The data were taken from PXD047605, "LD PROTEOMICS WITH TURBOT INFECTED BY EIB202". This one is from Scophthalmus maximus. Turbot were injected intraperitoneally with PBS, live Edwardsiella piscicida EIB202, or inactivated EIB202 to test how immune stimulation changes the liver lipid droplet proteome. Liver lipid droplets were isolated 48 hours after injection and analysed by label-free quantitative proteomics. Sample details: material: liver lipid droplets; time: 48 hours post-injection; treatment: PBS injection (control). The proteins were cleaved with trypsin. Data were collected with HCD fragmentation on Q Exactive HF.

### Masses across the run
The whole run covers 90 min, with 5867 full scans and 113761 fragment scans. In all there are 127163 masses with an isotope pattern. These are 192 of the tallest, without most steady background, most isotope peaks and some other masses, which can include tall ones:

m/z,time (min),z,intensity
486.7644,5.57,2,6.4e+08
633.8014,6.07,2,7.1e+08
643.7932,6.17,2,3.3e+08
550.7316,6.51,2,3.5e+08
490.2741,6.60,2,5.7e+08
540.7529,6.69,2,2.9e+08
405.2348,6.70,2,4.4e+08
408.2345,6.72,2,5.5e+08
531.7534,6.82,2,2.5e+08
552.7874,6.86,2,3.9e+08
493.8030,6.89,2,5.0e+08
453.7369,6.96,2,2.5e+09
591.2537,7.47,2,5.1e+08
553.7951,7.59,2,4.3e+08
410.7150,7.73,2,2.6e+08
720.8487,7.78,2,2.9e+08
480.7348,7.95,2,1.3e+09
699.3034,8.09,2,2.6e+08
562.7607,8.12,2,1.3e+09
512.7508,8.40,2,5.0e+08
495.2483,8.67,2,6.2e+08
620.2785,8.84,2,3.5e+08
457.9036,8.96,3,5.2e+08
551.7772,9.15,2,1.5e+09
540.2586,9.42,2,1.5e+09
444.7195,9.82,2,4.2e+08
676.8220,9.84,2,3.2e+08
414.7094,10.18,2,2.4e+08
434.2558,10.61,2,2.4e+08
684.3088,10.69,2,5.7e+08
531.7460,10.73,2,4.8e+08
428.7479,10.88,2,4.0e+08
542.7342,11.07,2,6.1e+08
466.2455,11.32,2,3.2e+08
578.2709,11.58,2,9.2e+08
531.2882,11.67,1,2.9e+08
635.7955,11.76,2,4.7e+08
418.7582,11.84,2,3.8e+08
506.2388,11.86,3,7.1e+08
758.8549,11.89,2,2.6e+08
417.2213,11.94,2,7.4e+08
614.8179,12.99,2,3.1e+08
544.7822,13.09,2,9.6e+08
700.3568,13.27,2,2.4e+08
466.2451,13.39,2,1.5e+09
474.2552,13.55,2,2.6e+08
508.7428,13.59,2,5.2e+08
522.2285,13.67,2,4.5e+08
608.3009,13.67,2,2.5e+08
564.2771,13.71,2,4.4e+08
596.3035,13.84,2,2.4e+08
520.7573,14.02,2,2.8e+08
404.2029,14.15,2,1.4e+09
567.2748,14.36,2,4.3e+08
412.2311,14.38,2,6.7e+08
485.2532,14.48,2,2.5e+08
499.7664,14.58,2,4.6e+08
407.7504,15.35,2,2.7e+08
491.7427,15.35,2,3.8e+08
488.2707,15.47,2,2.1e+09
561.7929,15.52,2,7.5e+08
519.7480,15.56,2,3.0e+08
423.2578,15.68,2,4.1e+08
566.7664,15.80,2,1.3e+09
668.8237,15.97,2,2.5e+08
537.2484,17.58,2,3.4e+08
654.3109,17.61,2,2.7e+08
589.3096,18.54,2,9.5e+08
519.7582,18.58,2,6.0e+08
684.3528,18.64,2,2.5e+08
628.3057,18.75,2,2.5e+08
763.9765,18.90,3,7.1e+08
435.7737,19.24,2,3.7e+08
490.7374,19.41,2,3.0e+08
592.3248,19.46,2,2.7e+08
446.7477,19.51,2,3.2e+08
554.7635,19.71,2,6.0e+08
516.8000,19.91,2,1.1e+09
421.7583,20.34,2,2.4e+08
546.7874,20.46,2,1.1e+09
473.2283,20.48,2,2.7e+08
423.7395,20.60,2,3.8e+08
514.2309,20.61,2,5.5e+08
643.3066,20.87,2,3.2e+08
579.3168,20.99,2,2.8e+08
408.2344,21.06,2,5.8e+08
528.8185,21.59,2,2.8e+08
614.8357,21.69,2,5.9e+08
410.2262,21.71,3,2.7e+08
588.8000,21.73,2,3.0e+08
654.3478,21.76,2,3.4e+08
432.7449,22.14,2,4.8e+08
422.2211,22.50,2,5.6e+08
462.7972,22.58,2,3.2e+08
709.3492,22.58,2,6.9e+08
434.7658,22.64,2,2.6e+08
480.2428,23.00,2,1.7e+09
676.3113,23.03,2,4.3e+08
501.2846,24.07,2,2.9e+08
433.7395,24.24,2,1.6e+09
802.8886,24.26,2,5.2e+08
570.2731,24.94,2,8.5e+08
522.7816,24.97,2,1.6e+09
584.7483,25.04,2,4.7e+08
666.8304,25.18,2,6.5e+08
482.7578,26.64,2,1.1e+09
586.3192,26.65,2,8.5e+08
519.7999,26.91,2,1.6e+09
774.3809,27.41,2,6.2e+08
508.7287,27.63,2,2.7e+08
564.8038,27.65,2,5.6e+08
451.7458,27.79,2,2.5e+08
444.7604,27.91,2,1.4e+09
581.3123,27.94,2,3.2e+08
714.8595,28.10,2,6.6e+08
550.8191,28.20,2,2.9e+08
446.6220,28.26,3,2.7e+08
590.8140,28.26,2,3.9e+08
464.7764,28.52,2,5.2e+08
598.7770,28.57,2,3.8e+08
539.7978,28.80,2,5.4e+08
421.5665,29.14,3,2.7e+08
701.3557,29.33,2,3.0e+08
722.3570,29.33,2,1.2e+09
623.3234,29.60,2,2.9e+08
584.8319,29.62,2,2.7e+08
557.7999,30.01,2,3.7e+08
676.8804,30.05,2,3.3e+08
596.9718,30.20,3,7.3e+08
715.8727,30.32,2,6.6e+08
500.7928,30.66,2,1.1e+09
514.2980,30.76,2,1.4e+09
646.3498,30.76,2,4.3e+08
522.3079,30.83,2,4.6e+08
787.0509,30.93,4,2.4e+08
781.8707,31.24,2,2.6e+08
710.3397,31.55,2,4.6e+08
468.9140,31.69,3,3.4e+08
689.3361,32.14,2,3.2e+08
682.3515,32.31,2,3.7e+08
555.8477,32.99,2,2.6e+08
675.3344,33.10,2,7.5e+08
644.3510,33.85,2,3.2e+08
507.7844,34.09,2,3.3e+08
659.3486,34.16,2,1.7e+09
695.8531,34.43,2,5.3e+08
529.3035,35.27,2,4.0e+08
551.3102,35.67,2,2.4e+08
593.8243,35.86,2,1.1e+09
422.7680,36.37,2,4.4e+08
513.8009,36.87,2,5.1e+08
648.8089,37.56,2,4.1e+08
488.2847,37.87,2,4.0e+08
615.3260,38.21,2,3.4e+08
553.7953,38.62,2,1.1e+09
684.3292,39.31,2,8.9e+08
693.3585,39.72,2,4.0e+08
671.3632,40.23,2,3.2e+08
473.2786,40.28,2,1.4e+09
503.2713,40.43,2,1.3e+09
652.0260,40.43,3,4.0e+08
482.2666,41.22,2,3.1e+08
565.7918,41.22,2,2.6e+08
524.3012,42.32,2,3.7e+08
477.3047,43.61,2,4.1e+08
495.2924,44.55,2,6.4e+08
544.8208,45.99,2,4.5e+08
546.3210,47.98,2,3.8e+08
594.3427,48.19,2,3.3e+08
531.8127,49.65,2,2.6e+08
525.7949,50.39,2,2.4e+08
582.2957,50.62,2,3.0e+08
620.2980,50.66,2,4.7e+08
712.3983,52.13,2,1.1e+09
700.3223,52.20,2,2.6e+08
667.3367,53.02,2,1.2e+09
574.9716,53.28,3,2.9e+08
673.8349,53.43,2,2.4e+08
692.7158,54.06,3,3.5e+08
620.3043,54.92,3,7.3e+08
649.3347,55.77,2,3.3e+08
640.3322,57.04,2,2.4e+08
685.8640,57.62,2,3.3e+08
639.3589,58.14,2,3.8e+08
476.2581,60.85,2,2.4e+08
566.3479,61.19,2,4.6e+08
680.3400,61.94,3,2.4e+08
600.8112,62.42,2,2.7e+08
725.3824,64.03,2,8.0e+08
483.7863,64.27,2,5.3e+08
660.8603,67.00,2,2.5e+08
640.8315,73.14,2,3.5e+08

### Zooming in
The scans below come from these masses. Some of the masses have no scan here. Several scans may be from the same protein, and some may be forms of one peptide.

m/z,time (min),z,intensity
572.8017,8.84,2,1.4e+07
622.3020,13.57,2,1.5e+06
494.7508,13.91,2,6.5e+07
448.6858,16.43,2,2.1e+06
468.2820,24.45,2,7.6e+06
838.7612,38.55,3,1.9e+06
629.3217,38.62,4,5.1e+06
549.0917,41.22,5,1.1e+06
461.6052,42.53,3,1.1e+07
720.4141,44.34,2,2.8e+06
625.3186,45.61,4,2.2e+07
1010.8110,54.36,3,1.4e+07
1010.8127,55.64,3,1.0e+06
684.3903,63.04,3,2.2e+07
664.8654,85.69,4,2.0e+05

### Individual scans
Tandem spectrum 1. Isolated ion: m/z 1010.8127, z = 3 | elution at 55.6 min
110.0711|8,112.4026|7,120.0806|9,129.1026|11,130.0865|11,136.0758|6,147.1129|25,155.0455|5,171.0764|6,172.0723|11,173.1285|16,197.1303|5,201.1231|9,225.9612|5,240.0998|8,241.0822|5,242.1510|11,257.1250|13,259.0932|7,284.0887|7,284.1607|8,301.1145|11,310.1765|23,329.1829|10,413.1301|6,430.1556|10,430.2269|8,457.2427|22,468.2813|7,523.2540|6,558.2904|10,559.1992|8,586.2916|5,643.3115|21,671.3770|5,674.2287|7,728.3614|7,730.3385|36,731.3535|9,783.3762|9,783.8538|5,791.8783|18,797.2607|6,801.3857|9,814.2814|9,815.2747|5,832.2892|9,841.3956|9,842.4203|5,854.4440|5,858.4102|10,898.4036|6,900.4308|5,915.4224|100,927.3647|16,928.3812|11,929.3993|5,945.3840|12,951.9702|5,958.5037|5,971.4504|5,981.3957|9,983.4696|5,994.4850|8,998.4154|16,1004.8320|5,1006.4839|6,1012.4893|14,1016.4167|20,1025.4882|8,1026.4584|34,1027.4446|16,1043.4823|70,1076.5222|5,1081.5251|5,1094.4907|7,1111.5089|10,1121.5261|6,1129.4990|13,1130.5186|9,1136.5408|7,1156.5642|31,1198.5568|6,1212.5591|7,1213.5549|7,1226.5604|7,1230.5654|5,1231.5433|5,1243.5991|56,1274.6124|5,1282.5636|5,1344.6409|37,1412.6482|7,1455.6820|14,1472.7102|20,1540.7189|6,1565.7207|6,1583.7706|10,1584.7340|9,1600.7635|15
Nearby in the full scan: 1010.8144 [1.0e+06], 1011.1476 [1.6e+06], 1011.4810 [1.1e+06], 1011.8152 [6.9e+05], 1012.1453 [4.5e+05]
Putative peptide: GNEEEDGTLALTSIQQTSIQGQSGEFYK
Estimated probability: 0.99
Runners-up: none close
Source protein: Dolichyl-diphosphooligosaccharide--protein glycosyltransferase subunit 1 (rpn1, A0A8D3D635)
Annotated peaks:
120.0806 imm(F)
129.1026 y1-H2O
130.0865 y1-NH3
136.0758 imm(Y)
147.1129 y1
155.0455 b2-NH3
172.0723 b2
173.1285 SI-CO internal
201.1231 SI internal
241.0822 EE-H2O internal
242.1510 IQ internal
257.1250 QQ internal
259.0932 EE internal
284.0887 b3-NH3
301.1145 b3
310.1765 y2
329.1829 SIQ internal
413.1301 b4-NH3
430.1556 b4
430.2269 TSIQ internal
457.2427 y3
559.1992 b5
586.2916 y4
643.3115 y5
674.2287 b6
730.3385 y6
791.8783 y14-H2O++
814.2814 b8-H2O
815.2747 b8-NH3
832.2892 b8
858.4102 y7
898.4036 y8-NH3
915.4224 y8
927.3647 b9-H2O
945.3840 b9
998.4154 b10-H2O
1016.4167 b10
1026.4584 y9-NH3
1043.4823 y9
1111.5089 b11-H2O
1129.4990 b11
1156.5642 y10
1212.5591 b12-H2O
1213.5549 b12-H2O 13C
1226.5604 y11-NH3
1230.5654 b12
1243.5991 y11
1344.6409 y12
1412.6482 b14-H2O
1455.6820 y13-NH3
1472.7102 y13
1540.7189 b15-H2O
1600.7635 y14

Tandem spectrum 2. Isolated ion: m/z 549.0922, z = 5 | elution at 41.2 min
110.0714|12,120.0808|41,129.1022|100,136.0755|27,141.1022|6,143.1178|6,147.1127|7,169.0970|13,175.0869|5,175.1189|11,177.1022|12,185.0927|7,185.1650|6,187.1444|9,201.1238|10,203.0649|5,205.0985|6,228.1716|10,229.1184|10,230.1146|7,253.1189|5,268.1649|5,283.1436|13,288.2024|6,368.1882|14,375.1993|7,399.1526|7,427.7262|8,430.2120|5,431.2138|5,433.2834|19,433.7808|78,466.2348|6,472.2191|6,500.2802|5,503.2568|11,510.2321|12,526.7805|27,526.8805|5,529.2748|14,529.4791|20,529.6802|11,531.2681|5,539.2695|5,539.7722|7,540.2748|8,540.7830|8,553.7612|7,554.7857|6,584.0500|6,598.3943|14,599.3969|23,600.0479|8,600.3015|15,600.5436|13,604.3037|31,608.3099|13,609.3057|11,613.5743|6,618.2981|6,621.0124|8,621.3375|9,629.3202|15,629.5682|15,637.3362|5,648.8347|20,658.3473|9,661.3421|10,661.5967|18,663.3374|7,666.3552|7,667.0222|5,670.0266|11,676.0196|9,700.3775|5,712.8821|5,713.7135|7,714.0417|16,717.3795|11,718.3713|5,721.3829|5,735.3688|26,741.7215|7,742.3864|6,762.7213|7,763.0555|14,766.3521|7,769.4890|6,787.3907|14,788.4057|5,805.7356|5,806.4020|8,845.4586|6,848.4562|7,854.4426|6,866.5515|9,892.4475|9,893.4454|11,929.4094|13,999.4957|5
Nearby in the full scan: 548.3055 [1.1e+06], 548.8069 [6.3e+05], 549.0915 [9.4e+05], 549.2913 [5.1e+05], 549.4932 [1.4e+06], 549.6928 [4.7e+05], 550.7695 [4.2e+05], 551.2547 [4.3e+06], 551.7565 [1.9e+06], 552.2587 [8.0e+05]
Putative peptide: VKVEM[+15.9949]MFSHVLKPFPTHITQAER
Estimated probability: 0.50
Runners-up: VKVEMM[+15.9949]FSHVLKPFPTHITQAER - 0.50
Source protein: Dolichyl-diphosphooligosaccharide--protein glycosyltransferase subunit 1 (rpn1, A0A8D3D635)
Annotated peaks (top candidate):
110.0714 imm(H)
120.0808 imm(F)
175.1189 y1
228.1716 b2
375.1993 y3
427.7262 y7++
503.2568 y4
526.7805 y9++
529.2748 y22^5
529.4791 y22^5 13C
529.6802 y22^5 13C2
600.3015 y10++
604.3037 y5
621.0124 y16+++
648.8347 y11++
670.0266 y17+++
712.8821 y12++
713.7135 y18+++
714.0417 y18+++ 13C
717.3795 y6
762.7213 y19+++
763.0555 y19+++ 13C
805.7356 y20+++
845.4586 b14++
854.4426 y7

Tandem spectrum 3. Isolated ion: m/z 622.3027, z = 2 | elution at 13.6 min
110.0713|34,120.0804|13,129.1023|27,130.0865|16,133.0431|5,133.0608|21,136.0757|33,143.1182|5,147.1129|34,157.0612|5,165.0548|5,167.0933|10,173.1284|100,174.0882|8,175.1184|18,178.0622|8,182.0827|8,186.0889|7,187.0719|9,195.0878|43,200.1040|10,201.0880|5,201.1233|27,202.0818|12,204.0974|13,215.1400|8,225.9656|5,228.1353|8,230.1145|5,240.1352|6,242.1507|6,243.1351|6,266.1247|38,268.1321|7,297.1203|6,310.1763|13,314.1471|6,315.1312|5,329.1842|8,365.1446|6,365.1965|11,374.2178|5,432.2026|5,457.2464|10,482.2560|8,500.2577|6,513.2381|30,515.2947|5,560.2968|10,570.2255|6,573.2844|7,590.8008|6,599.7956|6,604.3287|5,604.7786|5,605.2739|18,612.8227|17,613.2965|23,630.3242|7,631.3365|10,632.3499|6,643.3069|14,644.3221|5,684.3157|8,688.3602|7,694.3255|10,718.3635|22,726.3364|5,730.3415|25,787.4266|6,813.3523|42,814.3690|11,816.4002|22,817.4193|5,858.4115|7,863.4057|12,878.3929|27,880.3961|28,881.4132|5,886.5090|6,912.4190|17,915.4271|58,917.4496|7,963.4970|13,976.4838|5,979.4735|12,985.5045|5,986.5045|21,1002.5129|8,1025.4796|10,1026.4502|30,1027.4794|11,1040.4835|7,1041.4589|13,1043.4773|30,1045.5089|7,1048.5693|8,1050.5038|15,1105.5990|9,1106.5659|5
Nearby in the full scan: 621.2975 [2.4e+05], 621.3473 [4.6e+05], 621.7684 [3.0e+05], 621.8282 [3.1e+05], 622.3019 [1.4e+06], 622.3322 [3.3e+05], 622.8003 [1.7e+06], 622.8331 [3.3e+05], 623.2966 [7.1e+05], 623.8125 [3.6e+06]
Compared with scan 1, this peptide measures about 1786.83 Da lighter. Shared peaks include scan 1's y1, y2, y3, y5, y6, y7, y8 and y9.
Putative peptide: SIQGQSGEFYK
Estimated probability: 0.99
Runners-up: none close
Source protein: Dolichyl-diphosphooligosaccharide--protein glycosyltransferase subunit 1 (rpn1, A0A8D3D635)
Annotated peaks:
120.0804 imm(F)
129.1023 y1-H2O
130.0865 y1-NH3
136.0757 imm(Y)
147.1129 y1
173.1284 a2
201.1233 b2
310.1763 y2
314.1471 QGQ internal
329.1842 b3
457.2464 y3
513.2381 y9-H2O++
613.2965 precursor-H2O++
643.3069 y5
730.3415 y6
858.4115 y7
915.4271 y8
1025.4796 y9-H2O
1026.4502 y9-NH3
1043.4773 y9

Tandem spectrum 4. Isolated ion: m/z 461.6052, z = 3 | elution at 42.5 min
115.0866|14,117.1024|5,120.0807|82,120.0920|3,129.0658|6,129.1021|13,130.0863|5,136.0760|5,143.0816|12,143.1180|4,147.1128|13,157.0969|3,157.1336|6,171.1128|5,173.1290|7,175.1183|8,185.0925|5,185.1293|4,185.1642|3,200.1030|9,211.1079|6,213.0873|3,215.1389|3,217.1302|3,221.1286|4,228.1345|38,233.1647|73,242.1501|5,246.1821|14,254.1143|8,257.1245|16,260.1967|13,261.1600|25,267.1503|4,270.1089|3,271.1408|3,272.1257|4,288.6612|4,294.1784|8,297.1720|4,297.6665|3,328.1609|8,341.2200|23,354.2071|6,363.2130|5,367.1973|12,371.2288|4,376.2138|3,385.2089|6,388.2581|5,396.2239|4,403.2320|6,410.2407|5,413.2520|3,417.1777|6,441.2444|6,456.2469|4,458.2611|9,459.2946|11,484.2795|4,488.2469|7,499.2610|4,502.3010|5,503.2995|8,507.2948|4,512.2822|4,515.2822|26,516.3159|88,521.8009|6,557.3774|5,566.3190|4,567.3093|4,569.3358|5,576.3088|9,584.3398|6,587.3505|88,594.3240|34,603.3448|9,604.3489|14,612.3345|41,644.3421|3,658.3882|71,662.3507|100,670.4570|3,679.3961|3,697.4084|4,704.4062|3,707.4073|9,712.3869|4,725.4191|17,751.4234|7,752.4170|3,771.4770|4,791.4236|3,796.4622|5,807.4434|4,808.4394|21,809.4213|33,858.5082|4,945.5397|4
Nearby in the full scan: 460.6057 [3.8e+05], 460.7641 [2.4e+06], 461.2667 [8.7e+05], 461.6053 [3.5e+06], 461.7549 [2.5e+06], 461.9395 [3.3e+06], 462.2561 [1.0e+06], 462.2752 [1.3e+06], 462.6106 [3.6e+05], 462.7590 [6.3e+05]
Putative peptide: VQLPSSLAAGAQLK
Estimated probability: 0.99
Runners-up: none close
Source protein: Dolichyl-diphosphooligosaccharide--protein glycosyltransferase subunit 1 (rpn1, A0A8D3D635)
Annotated peaks:
115.0866 AA-CO internal
129.0658 AG internal
129.1021 y1-H2O
130.0863 y1-NH3
143.0816 AA internal
147.1128 y1
157.0969 PS-CO internal
157.1336 LA-CO internal
185.0925 PS internal
185.1293 LA internal
200.1030 AQ internal
211.1079 b2-NH3
228.1345 b2
242.1501 QL internal
254.1143 PSS-H2O internal
257.1245 GAQ internal
260.1967 y2
271.1408 AAGA internal
272.1257 PSS internal
294.1784 y6++
328.1609 AGAQ internal
341.2200 b3
371.2288 y3-NH3
385.2089 LPSS internal
388.2581 y3
456.2469 PSSLA internal
459.2946 y4
507.2948 b5-H2O
516.3159 y5
521.8009 y11++
569.3358 y12-H2O++
584.3398 a6
587.3505 y6
594.3240 b6-H2O
612.3345 b6
658.3882 y7
707.4073 b7-H2O
725.4191 b7
771.4770 y8
796.4622 b8
858.5082 y9
945.5397 y10
Looks chimeric with: LGFTVLDR, 2+, precursor 460.76. Ions: b2 171.1128, y1 175.1183, y3 403.2320, y4 502.3010, y5 603.3448, y7 807.4434

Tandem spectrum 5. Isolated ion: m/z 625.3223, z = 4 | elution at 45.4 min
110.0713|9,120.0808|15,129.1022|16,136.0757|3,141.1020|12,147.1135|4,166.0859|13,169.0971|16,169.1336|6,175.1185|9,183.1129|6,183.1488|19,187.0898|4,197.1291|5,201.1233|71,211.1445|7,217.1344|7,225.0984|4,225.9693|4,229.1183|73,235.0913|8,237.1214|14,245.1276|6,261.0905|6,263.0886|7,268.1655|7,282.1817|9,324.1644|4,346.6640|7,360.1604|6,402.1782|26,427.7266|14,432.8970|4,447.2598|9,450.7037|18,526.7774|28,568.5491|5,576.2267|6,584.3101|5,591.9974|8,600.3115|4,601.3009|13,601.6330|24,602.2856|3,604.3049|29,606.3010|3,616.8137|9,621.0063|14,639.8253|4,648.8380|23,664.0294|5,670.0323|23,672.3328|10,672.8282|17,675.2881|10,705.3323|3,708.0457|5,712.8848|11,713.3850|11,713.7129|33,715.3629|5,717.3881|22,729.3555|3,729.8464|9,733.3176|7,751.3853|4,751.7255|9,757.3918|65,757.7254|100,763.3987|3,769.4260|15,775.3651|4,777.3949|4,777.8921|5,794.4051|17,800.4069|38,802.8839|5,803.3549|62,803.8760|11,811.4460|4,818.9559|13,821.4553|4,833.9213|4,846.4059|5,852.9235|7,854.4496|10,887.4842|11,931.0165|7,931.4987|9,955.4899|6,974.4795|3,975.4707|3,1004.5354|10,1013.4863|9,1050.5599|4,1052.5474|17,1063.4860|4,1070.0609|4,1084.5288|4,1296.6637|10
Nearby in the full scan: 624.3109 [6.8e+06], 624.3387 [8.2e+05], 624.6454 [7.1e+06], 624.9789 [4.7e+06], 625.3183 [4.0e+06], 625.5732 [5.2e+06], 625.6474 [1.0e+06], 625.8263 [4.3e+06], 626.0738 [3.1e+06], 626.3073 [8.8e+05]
Putative peptide: VEMMFSHVLKPFPTHITQAER
Estimated probability: 0.99
Runners-up: none close
Source protein: Dolichyl-diphosphooligosaccharide--protein glycosyltransferase subunit 1 (rpn1, A0A8D3D635)
Annotated peaks:
110.0713 imm(H)
120.0808 imm(F)
175.1185 y1
201.1233 a2
217.1344 PF-CO internal
225.0984 SH internal
229.1183 b2
235.0913 MM-CO internal
245.1276 PF internal
261.0905 EM internal
263.0886 MM internal
324.1644 SHV internal
360.1604 b3
427.7266 y7++
432.8970 y11+++
526.7774 y9++
591.9974 y15+++
600.3115 y10++
604.3049 y5
621.0063 y16+++
639.8253 y11-H2O++
648.8380 y11++
670.0323 y17+++
712.8848 y12++
713.3850 y12++ 13C
713.7129 y18+++
715.3629 b12-NH3++
717.3881 y6
757.3918 y19+++
757.7254 y19+++ 13C
769.4260 y13++
800.4069 y20+++
818.9559 y14++
854.4496 y7
887.4842 y15++
931.0165 y16++
955.4899 y8
1004.5354 y17++
1052.5474 y9
1070.0609 y18++
1296.6637 y11

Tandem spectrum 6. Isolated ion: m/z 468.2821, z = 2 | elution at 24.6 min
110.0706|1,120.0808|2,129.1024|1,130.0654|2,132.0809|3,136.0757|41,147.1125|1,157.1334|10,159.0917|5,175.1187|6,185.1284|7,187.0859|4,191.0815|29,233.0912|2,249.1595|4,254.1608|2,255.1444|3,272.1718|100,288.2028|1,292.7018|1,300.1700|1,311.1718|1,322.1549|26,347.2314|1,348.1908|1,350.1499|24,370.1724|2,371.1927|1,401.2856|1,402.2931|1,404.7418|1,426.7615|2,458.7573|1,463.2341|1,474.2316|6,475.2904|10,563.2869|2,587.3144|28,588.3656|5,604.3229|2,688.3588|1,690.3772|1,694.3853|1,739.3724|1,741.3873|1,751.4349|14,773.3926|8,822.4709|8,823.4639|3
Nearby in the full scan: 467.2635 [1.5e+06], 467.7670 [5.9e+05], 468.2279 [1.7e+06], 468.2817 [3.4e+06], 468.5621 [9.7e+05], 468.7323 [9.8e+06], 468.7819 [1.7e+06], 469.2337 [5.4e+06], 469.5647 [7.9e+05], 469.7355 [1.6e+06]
Putative peptide: LAYIGATVK
Estimated probability: 0.99
Runners-up: none close
Source protein: Dolichyl-diphosphooligosaccharide--protein glycosyltransferase subunit 1 (rpn1, A0A8D3D635)
Annotated peaks:
129.1024 y1-H2O
136.0757 imm(Y)
147.1125 y1
157.1334 a2
185.1284 b2
347.2314 y3
348.1908 b3
475.2904 y5
588.3656 y6
690.3772 b7
751.4349 y7
822.4709 y8

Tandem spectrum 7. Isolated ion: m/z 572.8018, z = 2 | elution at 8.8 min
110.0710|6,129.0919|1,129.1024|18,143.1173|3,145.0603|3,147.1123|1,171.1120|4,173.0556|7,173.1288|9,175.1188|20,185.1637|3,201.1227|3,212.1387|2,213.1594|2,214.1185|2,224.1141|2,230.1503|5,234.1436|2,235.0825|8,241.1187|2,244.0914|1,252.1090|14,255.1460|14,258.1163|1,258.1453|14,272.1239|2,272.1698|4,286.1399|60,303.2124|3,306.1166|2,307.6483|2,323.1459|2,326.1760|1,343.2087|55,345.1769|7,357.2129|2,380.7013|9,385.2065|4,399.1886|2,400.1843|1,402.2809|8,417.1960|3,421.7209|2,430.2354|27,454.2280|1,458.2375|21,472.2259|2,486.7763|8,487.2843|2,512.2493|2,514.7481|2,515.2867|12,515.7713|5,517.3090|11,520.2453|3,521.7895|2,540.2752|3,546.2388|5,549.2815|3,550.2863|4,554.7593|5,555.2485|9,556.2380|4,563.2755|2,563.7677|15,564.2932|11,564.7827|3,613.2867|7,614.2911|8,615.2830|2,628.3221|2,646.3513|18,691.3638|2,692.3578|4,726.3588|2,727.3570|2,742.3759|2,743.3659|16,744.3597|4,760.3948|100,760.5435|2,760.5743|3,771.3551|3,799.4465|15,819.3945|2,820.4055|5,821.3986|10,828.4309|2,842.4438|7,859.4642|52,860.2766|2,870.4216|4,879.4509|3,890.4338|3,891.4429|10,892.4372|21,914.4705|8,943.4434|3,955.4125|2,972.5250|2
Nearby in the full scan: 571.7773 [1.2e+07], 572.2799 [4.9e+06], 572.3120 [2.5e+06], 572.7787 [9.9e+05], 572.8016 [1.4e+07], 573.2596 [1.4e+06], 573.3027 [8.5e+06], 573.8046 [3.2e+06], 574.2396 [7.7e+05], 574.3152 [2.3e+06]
Putative peptide: DGLVNEDVKR
Estimated probability: 0.99
Runners-up: none close
Source protein: Dolichyl-diphosphooligosaccharide--protein glycosyltransferase subunit 1 (rpn1, A0A8D3D635)
Annotated peaks:
143.1173 GL-CO internal
145.0603 a2
171.1120 GL internal
173.0556 b2
175.1188 y1
185.1637 LV-CO internal
213.1594 LV internal
214.1185 VN internal
244.0914 NE internal
258.1453 a3
286.1399 b3
303.2124 y2
357.2129 a4
380.7013 y6++
385.2065 b4
402.2809 y3
421.7209 y7-NH3++
430.2354 y7++
486.7763 y8++
515.2867 y9++
517.3090 y4
564.2932 precursor-NH3++
646.3513 y5
743.3659 y6-NH3
760.3948 y6
842.4438 y7-NH3
859.4642 y7

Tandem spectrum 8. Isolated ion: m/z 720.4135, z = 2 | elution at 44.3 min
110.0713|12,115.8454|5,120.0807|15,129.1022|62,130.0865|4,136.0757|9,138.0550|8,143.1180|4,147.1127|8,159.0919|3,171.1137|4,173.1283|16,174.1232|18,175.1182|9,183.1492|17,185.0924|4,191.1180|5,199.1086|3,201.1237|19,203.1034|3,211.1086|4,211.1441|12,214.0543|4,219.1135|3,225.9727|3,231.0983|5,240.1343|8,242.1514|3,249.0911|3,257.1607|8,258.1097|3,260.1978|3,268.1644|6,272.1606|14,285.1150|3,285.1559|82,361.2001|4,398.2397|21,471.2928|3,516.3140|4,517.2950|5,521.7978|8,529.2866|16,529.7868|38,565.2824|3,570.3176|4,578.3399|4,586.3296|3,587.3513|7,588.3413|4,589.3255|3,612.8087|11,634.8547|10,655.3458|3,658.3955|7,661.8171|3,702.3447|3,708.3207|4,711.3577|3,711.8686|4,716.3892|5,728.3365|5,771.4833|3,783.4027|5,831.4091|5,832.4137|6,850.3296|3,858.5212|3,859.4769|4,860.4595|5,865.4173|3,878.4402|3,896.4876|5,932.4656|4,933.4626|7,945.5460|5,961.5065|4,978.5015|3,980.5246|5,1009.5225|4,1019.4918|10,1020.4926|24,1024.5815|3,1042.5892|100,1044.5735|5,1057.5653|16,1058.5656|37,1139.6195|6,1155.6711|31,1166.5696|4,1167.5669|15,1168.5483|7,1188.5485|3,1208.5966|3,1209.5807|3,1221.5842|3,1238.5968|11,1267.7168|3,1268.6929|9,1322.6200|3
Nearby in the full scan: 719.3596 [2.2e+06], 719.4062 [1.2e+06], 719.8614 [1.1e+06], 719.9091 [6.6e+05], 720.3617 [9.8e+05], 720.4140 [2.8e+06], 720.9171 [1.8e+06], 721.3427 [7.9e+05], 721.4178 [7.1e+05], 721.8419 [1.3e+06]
Against scan 4, this peptide measures about 57.02 Da heavier. Recurring here: scan 4's y1, y2, y5, y6 and y11++. Shifted by that mass: scan 4's b2 to 285.1559, b3 to 398.2397.
Putative peptide: [+57.0215]-VQLPSSLAAGAQLK
Estimated probability: 0.70
Runners-up: another sequence or form - 0.30
Source protein: Dolichyl-diphosphooligosaccharide--protein glycosyltransferase subunit 1 (rpn1, A0A8D3D635), if the peptide is right
Annotated peaks:
129.1022 a1
130.0865 y1-NH3
147.1127 y1
257.1607 a2
260.1978 y2
272.1606 SLA internal
285.1559 b2
398.2397 b3
516.3140 y5
521.7978 y11++
578.3399 y12++
587.3513 y6
1024.5815 y11-H2O
1042.5892 y11
1155.6711 y12

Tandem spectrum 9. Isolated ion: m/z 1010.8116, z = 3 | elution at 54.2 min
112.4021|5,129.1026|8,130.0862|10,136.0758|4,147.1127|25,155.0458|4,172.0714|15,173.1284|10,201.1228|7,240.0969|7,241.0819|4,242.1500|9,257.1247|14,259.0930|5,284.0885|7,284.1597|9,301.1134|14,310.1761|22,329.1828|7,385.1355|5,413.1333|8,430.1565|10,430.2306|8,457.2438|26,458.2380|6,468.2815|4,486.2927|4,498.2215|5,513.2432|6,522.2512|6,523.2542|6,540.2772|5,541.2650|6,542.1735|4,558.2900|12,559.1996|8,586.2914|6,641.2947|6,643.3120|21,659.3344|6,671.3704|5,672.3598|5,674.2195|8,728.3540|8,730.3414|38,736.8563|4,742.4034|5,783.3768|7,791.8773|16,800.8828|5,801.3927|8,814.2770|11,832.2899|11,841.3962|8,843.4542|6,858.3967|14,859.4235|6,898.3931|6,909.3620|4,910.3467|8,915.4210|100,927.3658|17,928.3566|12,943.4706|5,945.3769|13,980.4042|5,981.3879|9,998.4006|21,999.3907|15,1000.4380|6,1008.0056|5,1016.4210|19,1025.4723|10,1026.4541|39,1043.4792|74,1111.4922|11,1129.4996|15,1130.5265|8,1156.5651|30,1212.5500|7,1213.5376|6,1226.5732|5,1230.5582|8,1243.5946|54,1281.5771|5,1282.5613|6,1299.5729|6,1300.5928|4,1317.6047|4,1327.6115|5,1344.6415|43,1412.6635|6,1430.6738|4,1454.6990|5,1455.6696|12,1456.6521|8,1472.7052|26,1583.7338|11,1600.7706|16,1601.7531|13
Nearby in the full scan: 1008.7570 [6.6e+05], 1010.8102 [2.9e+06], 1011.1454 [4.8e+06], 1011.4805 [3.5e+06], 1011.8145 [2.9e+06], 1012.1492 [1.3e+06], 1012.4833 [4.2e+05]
The same precursor as scan 1. The peaks in common include that scan's y7, y8, y9, y10, y11, y12, y13 and y14.
Putative peptide: GNEEEDGTLALTSIQQTSIQGQSGEFYK
Estimated probability: 0.99
Runners-up: none close
Source protein: Dolichyl-diphosphooligosaccharide--protein glycosyltransferase subunit 1 (rpn1, A0A8D3D635)
Annotated peaks:
129.1026 y1-H2O
130.0862 y1-NH3
136.0758 imm(Y)
147.1127 y1
155.0458 b2-NH3
172.0714 b2
173.1284 SI-CO internal
201.1228 SI internal
241.0819 EE-H2O internal
242.1500 IQ internal
257.1247 QQ internal
259.0930 EE internal
284.0885 b3-NH3
301.1134 b3
310.1761 y2
329.1828 SIQ internal
413.1333 b4-NH3
430.1565 b4
430.2306 TSIQ internal
457.2438 y3
513.2432 y9-H2O++
522.2512 y9++
542.1735 b5-NH3
559.1996 b5
586.2914 y4
643.3120 y5
674.2195 b6
730.3414 y6
736.8563 y13++
791.8773 y14-H2O++
800.8828 y14++
814.2770 b8-H2O
832.2899 b8
858.3967 y7
898.3931 y8-NH3
915.4210 y8
927.3658 b9-H2O
928.3566 b9-NH3
945.3769 b9
998.4006 b10-H2O
999.3907 b10-NH3
1008.0056 y18++
1016.4210 b10
1025.4723 y9-H2O
1026.4541 y9-NH3
1043.4792 y9
1111.4922 b11-H2O
1129.4996 b11
1156.5651 y10
1212.5500 b12-H2O
1213.5376 b12-NH3
1226.5732 y11-NH3
1230.5582 b12
1243.5946 y11
1299.5729 b13-H2O
1327.6115 y12-NH3
1344.6415 y12
1412.6635 b14-H2O
1430.6738 b14
1454.6990 y13-H2O
1455.6696 y13-NH3
1472.7052 y13
1583.7338 y14-NH3
1600.7706 y14

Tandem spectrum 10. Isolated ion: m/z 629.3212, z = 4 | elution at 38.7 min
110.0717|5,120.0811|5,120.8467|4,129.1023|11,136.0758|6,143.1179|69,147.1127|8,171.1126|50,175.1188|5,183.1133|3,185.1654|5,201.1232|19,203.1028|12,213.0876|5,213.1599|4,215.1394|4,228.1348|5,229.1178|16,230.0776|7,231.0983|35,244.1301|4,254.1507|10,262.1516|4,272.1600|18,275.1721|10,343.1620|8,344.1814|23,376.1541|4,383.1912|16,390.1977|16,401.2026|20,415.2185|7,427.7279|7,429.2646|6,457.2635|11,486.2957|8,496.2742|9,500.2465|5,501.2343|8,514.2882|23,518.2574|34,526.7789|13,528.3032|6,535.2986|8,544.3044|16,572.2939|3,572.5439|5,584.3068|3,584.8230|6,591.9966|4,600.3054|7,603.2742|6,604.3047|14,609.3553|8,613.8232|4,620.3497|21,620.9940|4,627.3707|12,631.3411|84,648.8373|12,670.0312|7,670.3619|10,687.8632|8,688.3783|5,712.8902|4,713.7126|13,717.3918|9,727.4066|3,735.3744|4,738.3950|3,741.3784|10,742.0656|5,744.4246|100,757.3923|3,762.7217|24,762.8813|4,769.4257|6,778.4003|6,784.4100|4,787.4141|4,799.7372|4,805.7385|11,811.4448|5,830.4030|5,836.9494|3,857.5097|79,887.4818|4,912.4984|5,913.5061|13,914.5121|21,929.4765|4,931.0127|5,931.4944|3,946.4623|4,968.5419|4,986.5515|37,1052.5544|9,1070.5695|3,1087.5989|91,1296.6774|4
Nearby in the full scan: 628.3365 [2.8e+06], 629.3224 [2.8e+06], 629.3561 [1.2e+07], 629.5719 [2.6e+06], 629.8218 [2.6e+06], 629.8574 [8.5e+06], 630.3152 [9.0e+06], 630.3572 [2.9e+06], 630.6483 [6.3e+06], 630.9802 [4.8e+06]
Compared with scan 5, this peptide measures about 16.00 Da heavier. The peaks in common include that scan's y11++, y12++, y13++, y15++, y15+++, y16++, y17+++ and y18+++. Moved by the same mass, divided by the ion's charge: that scan's b3 to 376.1541, y19+++ to 762.7217, y20+++ to 805.7385.
Putative peptide: VEM[+15.9949]MFSHVLKPFPTHITQAER
Estimated probability: 0.90
Runners-up: VEMM[+15.9949]FSHVLKPFPTHITQAER - 0.05
Source protein: Dolichyl-diphosphooligosaccharide--protein glycosyltransferase subunit 1 (rpn1, A0A8D3D635)
Annotated peaks (top candidate):
110.0717 imm(H)
120.0811 imm(F)
175.1188 y1
201.1232 a2
229.1178 b2
376.1541 b3
427.7279 y7++
518.2574 y9-NH3++
526.7789 y9++
572.2939 y19++++
572.5439 y19++++ 13C
591.9966 y15+++
600.3054 y10++
604.3047 y5
648.8373 y11++
670.0312 y17+++
670.3619 y17+++ 13C
712.8902 y12++
713.7126 y18+++
717.3918 y6
762.7217 y19+++
769.4257 y13++
805.7385 y20+++
887.4818 y15++
931.0127 y16++
1052.5544 y9
1296.6774 y11

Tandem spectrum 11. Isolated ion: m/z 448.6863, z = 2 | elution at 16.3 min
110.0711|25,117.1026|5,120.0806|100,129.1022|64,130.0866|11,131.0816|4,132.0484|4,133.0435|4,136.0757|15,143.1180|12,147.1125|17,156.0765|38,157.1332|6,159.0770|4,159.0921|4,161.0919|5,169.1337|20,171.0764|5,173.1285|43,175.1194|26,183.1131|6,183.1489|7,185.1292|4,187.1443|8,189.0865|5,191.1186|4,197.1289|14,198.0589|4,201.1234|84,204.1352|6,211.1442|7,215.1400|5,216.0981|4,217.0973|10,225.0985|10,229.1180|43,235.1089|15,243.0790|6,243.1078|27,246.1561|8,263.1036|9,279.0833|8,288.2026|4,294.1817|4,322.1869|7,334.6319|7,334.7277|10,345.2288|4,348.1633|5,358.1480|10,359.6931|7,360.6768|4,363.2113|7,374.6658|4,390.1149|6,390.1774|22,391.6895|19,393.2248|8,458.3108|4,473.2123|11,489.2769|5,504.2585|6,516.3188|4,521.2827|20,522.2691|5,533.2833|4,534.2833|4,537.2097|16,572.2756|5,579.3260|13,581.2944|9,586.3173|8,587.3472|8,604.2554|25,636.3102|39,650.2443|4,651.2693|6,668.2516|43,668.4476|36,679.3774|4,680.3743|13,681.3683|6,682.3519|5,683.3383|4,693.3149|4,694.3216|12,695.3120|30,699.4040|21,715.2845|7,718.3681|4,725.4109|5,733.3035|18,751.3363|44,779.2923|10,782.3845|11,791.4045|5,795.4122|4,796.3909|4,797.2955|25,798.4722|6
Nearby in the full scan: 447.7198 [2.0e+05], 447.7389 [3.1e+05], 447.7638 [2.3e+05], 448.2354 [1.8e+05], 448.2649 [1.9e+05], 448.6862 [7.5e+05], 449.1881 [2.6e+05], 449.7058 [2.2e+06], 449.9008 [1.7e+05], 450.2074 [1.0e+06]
Putative peptide: VEMM[+15.9949]FSH
Estimated probability: 0.98
Runners-up: none close
Source protein: Dolichyl-diphosphooligosaccharide--protein glycosyltransferase subunit 1 (rpn1, A0A8D3D635)
Annotated peaks:
110.0711 imm(H)
120.0806 imm(F)
156.0765 y1
201.1234 a2
225.0985 y2-H2O
229.1180 b2
243.1078 y2
334.6319 y5++
390.1774 y3
473.2123 y4-CH4SO
537.2097 y4
604.2554 y5-CH4SO
650.2443 y5-H2O
668.2516 y5
779.2923 y6-H2O
797.2955 y6

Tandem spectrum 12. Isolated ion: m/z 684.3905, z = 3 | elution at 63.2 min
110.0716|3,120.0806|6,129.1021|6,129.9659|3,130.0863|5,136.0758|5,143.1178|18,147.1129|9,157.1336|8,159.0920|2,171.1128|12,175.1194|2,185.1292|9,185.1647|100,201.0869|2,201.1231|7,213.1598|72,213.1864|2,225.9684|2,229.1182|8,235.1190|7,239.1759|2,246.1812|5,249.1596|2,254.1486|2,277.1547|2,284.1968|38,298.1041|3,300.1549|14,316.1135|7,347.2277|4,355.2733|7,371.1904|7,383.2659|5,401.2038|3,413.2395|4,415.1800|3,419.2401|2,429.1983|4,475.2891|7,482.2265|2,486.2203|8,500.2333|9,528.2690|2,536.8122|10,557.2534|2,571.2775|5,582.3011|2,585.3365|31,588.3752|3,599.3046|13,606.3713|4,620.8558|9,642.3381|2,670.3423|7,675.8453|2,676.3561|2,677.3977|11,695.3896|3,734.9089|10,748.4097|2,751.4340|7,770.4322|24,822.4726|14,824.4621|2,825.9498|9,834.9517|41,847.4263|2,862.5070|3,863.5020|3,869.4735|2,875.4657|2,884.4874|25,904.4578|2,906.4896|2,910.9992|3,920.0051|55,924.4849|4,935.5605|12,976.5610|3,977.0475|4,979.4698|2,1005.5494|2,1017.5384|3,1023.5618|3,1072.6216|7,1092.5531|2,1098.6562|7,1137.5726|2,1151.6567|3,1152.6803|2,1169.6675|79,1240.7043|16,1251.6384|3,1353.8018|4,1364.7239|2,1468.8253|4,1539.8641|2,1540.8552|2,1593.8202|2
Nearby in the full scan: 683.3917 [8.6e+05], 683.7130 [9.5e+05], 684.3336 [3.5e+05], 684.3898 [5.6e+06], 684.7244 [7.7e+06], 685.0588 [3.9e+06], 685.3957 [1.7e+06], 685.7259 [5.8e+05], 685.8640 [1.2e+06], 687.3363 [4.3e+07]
Relative to scan 6, this peptide measures about 1115.60 Da heavier. Shared peaks include that scan's y1, y3, y5, y6, y7 and y8.
Putative peptide: VLAVEADLAPHLAYIGATVK
Estimated probability: 0.99
Runners-up: none close
Source protein: Dolichyl-diphosphooligosaccharide--protein glycosyltransferase subunit 1 (rpn1, A0A8D3D635)
Annotated peaks:
110.0716 imm(H)
129.1021 y1-H2O
130.0863 y1-NH3
136.0758 imm(Y)
143.1178 AV-CO internal
147.1129 y1
157.1336 LA-CO internal
171.1128 AV internal
185.1292 LA internal
185.1647 a2
201.0869 EA internal
201.1231 y4-NH3++
213.1598 b2
229.1182 VE internal
235.1190 PH internal
246.1812 y2
249.1596 YI-CO internal
277.1547 YI internal
284.1968 b3
298.1041 EAD-H2O internal
300.1549 AVE internal
316.1135 EAD internal
347.2277 y3
355.2733 a4
371.1904 AVEA internal
383.2659 b4
413.2395 LAVE internal
415.1800 VEAD internal
419.2401 LAPH internal
429.1983 EADL internal
475.2891 y5
536.8122 y10++
582.3011 PHLAY internal
585.3365 y11++
588.3752 y6
620.8558 y12++
677.3977 y13++
695.3896 PHLAYI internal
734.9089 y14++
751.4340 y7
770.4322 y15++
822.4726 y8
825.9498 y16-H2O++
834.9517 y16++
884.4874 y17++
910.9992 y18-H2O++
920.0051 y18++
935.5605 y9
1072.6216 y10
1151.6567 y11-H2O
1169.6675 y11
1240.7043 y12
1353.8018 y13
1468.8253 y14
1539.8641 y15
1540.8552 y15 13C

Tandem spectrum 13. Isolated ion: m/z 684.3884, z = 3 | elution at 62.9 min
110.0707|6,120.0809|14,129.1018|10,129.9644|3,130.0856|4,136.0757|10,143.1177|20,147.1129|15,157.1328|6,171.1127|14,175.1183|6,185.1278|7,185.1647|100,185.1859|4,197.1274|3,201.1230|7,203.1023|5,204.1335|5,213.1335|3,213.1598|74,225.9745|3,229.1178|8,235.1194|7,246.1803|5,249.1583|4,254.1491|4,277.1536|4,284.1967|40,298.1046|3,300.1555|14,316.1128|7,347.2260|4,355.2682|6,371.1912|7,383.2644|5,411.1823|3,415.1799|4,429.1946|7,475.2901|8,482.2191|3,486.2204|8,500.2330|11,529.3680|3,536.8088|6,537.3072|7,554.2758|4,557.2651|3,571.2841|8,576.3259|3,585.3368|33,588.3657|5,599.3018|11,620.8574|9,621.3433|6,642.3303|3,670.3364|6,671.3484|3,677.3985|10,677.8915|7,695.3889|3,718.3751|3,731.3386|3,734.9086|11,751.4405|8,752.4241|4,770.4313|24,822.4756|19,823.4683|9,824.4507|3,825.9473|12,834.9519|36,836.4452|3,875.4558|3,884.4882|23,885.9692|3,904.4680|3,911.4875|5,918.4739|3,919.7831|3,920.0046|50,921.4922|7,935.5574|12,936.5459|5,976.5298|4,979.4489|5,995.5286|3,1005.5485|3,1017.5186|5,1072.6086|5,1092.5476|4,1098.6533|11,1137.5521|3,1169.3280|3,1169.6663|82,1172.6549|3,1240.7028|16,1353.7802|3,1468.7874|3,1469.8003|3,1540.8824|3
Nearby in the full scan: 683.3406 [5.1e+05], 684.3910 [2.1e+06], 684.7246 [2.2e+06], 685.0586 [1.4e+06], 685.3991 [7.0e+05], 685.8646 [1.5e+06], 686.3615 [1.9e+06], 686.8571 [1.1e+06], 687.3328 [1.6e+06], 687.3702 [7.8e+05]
Same precursor as scan 12 and at about the same time. Recurring here: that scan's y12++, y13, y13++, y14++, y15++, y16++, y17++ and y18++.
Putative peptide: VLAVEADLAPHLAYIGATVK
Estimated probability: 0.99
Runners-up: none close
Source protein: Dolichyl-diphosphooligosaccharide--protein glycosyltransferase subunit 1 (rpn1, A0A8D3D635)
Annotated peaks:
110.0707 imm(H)
129.1018 y1-H2O
130.0856 y1-NH3
136.0757 imm(Y)
143.1177 AV-CO internal
147.1129 y1
157.1328 LA-CO internal
171.1127 AV internal
185.1278 LA internal
185.1647 a2
201.1230 y4-NH3++
213.1598 b2
229.1178 VE internal
235.1194 PH internal
246.1803 y2
249.1583 YI-CO internal
277.1536 YI internal
284.1967 b3
298.1046 EAD-H2O internal
300.1555 AVE internal
316.1128 EAD internal
347.2260 y3
355.2682 a4
371.1912 AVEA internal
383.2644 b4
415.1799 VEAD internal
429.1946 EADL internal
475.2901 y5
536.8088 y10++
537.3072 y10++ 13C
576.3259 y11-H2O++
585.3368 y11++
588.3657 y6
620.8574 y12++
677.3985 y13++
695.3889 PHLAYI internal
734.9086 y14++
751.4405 y7
770.4313 y15++
822.4756 y8
825.9473 y16-H2O++
834.9519 y16++
884.4882 y17++
911.4875 y18-NH3++
920.0046 y18++
935.5574 y9
976.5298 y19++
1072.6086 y10
1169.6663 y11
1240.7028 y12
1353.7802 y13
1468.7874 y14
1469.8003 y14 13C

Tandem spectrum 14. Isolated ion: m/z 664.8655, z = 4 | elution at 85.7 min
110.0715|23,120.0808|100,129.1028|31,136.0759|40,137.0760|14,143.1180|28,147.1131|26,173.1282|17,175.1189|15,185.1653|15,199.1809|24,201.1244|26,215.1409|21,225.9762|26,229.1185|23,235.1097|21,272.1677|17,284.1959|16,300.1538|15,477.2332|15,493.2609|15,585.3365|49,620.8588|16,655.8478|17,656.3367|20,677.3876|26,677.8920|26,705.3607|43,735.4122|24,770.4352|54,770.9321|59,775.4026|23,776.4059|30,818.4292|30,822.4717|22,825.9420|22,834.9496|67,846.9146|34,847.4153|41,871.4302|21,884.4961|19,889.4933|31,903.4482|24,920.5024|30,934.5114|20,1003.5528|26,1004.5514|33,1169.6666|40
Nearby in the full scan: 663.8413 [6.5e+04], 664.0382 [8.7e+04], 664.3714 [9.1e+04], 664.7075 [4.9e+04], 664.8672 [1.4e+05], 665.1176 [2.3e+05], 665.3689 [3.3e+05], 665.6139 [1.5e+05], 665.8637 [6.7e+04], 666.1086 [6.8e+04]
Compared with scan 12, the neutral mass is about 605.28 Da heavier. Shared peaks include scan 12's y8, y11, y11++, y12++, y13++, y15++, y16++ and y17++. Moved by the same mass: that scan's b2 to 818.4292 (b8 here), b3 to 889.4933 (b9 here).
Putative peptide: SGVQSFVLAVEADLAPHLAYIGATVK
Estimated probability: 0.90
Runners-up: none close
Source protein: Dolichyl-diphosphooligosaccharide--protein glycosyltransferase subunit 1 (rpn1, A0A8D3D635)
Annotated peaks:
110.0715 imm(H)
120.0808 imm(F)
129.1028 y1-H2O
136.0759 imm(Y)
147.1131 y1
201.1244 y4-NH3++
229.1185 VE internal
235.1097 SF internal
284.1959 VLA internal
300.1538 AVE internal
585.3365 y11++
620.8588 y12++
677.3876 y13++
677.8920 y13++ 13C
705.3607 b7
770.4352 y15++
770.9321 y15++ 13C
818.4292 b8
822.4717 y8
825.9420 y16-H2O++
834.9496 y16++
884.4961 y17++
889.4933 b9
1169.6666 y11

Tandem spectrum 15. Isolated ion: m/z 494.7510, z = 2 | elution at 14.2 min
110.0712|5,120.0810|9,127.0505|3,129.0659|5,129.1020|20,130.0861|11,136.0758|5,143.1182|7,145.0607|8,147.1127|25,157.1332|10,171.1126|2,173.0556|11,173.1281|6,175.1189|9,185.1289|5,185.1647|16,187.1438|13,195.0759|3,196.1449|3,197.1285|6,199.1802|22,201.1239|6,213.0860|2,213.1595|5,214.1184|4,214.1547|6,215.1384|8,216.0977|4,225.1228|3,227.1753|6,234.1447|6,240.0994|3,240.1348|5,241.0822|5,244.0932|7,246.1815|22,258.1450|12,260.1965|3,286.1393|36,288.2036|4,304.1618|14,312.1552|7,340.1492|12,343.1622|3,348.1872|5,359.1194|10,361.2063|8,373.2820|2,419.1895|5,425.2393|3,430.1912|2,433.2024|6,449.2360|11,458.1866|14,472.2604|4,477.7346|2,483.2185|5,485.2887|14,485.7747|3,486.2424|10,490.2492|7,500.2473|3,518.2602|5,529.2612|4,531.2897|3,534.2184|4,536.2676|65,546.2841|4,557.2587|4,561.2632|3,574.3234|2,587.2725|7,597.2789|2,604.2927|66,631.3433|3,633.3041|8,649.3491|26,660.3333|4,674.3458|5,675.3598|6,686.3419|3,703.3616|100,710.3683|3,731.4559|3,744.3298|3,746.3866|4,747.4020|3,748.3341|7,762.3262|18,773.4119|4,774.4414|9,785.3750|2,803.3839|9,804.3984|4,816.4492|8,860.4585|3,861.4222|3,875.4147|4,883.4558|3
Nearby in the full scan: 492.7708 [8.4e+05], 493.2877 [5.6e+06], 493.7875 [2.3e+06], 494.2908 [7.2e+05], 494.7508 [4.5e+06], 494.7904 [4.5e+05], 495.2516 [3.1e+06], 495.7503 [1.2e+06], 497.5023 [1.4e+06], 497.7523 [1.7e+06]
Against scan 7, this peptide measures about 156.10 Da lighter. The peaks in common include that scan's b2 and b3. Shifted by that mass: that scan's y2 to 147.1127 (y1 here), y3 to 246.1815 (y2 here), y4 to 361.2063 (y3 here), y5 to 490.2492 (y4 here), y6 to 604.2927 (y5 here).
Putative peptide: DGLVNEDVK
Estimated probability: 0.99
Runners-up: none close
Source protein: Dolichyl-diphosphooligosaccharide--protein glycosyltransferase subunit 1 (rpn1, A0A8D3D635)
Annotated peaks:
129.1020 y1-H2O
130.0861 y1-NH3
145.0607 a2
147.1127 y1
173.0556 b2
246.1815 y2
258.1450 a3
286.1393 b3
343.1622 VNE internal
359.1194 NED internal
361.2063 y3
458.1866 VNED internal
486.2424 precursor-NH3++
490.2492 y4
587.2725 y5-NH3
604.2927 y5
686.3419 y6-NH3
703.3616 y6
816.4492 y7

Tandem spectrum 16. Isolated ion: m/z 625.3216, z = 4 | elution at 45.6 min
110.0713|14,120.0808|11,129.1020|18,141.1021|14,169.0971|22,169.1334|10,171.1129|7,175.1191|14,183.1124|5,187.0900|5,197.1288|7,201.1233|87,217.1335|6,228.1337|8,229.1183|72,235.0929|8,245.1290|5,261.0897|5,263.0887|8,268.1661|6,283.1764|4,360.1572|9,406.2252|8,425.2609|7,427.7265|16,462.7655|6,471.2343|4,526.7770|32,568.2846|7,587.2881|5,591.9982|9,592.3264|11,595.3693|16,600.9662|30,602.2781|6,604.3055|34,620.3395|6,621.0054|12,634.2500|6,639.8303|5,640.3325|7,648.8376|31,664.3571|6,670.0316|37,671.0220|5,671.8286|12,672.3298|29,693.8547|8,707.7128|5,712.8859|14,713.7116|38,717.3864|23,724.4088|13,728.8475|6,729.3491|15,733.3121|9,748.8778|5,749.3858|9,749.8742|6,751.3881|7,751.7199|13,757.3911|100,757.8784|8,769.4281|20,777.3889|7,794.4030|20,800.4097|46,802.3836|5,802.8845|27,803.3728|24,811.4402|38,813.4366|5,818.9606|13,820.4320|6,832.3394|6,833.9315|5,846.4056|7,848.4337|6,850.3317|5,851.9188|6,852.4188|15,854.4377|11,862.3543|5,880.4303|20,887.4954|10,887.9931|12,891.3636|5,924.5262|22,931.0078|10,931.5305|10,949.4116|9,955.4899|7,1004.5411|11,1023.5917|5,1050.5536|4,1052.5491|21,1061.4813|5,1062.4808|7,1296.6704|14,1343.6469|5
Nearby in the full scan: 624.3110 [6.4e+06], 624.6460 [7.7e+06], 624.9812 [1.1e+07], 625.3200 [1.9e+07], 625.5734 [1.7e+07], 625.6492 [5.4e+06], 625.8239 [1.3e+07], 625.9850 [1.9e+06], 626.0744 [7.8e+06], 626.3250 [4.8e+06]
Same precursor as scan 5 and at about the same time. The peaks in common include scan 5's y15+++, y16++, y16+++, y17++, y17+++, y18+++, y19+++ and y20+++.
Putative peptide: VEMMFSHVLKPFPTHITQAER
Estimated probability: 0.99
Runners-up: none close
Source protein: Dolichyl-diphosphooligosaccharide--protein glycosyltransferase subunit 1 (rpn1, A0A8D3D635)
Annotated peaks:
110.0713 imm(H)
120.0808 imm(F)
175.1191 y1
201.1233 a2
217.1335 PF-CO internal
229.1183 b2
235.0929 MM-CO internal
245.1290 PF internal
261.0897 EM internal
263.0887 MM internal
360.1572 b3
427.7265 y7++
471.2343 FSHV internal
526.7770 y9++
591.9982 y15+++
604.3055 y5
621.0054 y16+++
639.8303 y11-H2O++
640.3325 y11-NH3++
648.8376 y11++
670.0316 y17+++
712.8859 y12++
713.7116 y18+++
717.3864 y6
757.3911 y19+++
769.4281 y13++
800.4097 y20+++
818.9606 y14++
862.3543 b7
887.4954 y15++
887.9931 y15++ 13C
931.0078 y16++
955.4899 y8
1004.5411 y17++
1052.5491 y9
1296.6704 y11
Looks chimeric with: IGGMQM[+15.9949]DTVLSEGLHLR, 3+, precursor 624.98. Ions: b2 171.1129, b3 228.1337, y3 425.2609, y5 595.3693, y6 724.4088, y7 811.4402, y8 924.5262, b9 949.4116, y9 1023.5917

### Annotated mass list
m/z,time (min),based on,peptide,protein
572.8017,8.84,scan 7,DGLVNEDVKR,rpn1
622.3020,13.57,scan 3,SIQGQSGEFYK,rpn1
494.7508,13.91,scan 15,DGLVNEDVK,rpn1
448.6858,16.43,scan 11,VEMM[+15.9949]FSH,rpn1
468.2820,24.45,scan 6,LAYIGATVK,rpn1
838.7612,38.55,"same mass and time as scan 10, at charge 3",VEM[+15.9949]MFSHVLKPFPTHITQAER (site uncertain),rpn1
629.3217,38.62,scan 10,VEM[+15.9949]MFSHVLKPFPTHITQAER (site uncertain),rpn1
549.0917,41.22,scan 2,VKVEM[+15.9949]MFSHVLKPFPTHITQAER (site uncertain),rpn1
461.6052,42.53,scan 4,VQLPSSLAAGAQLK,rpn1
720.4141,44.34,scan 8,[+57.0215]-VQLPSSLAAGAQLK (uncertain),"rpn1, if the peptide is right"
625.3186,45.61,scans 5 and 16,VEMMFSHVLKPFPTHITQAER,rpn1
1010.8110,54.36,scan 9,GNEEEDGTLALTSIQQTSIQGQSGEFYK,rpn1
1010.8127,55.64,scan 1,GNEEEDGTLALTSIQQTSIQGQSGEFYK,rpn1
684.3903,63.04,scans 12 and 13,VLAVEADLAPHLAYIGATVK,rpn1
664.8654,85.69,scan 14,SGVQSFVLAVEADLAPHLAYIGATVK,rpn1

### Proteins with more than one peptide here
- Scans 1, 2, 3, 4, 5, 6, 7, 9, 10, 11, 12, 13, 14, 15 and 16: 11 peptides of Dolichyl-diphosphooligosaccharide--protein glycosyltransferase subunit 1 (rpn1, A0A8D3D635). These scans cover residues 29-38 and 61-151 of its 607 residues. Scan 8 may belong here too.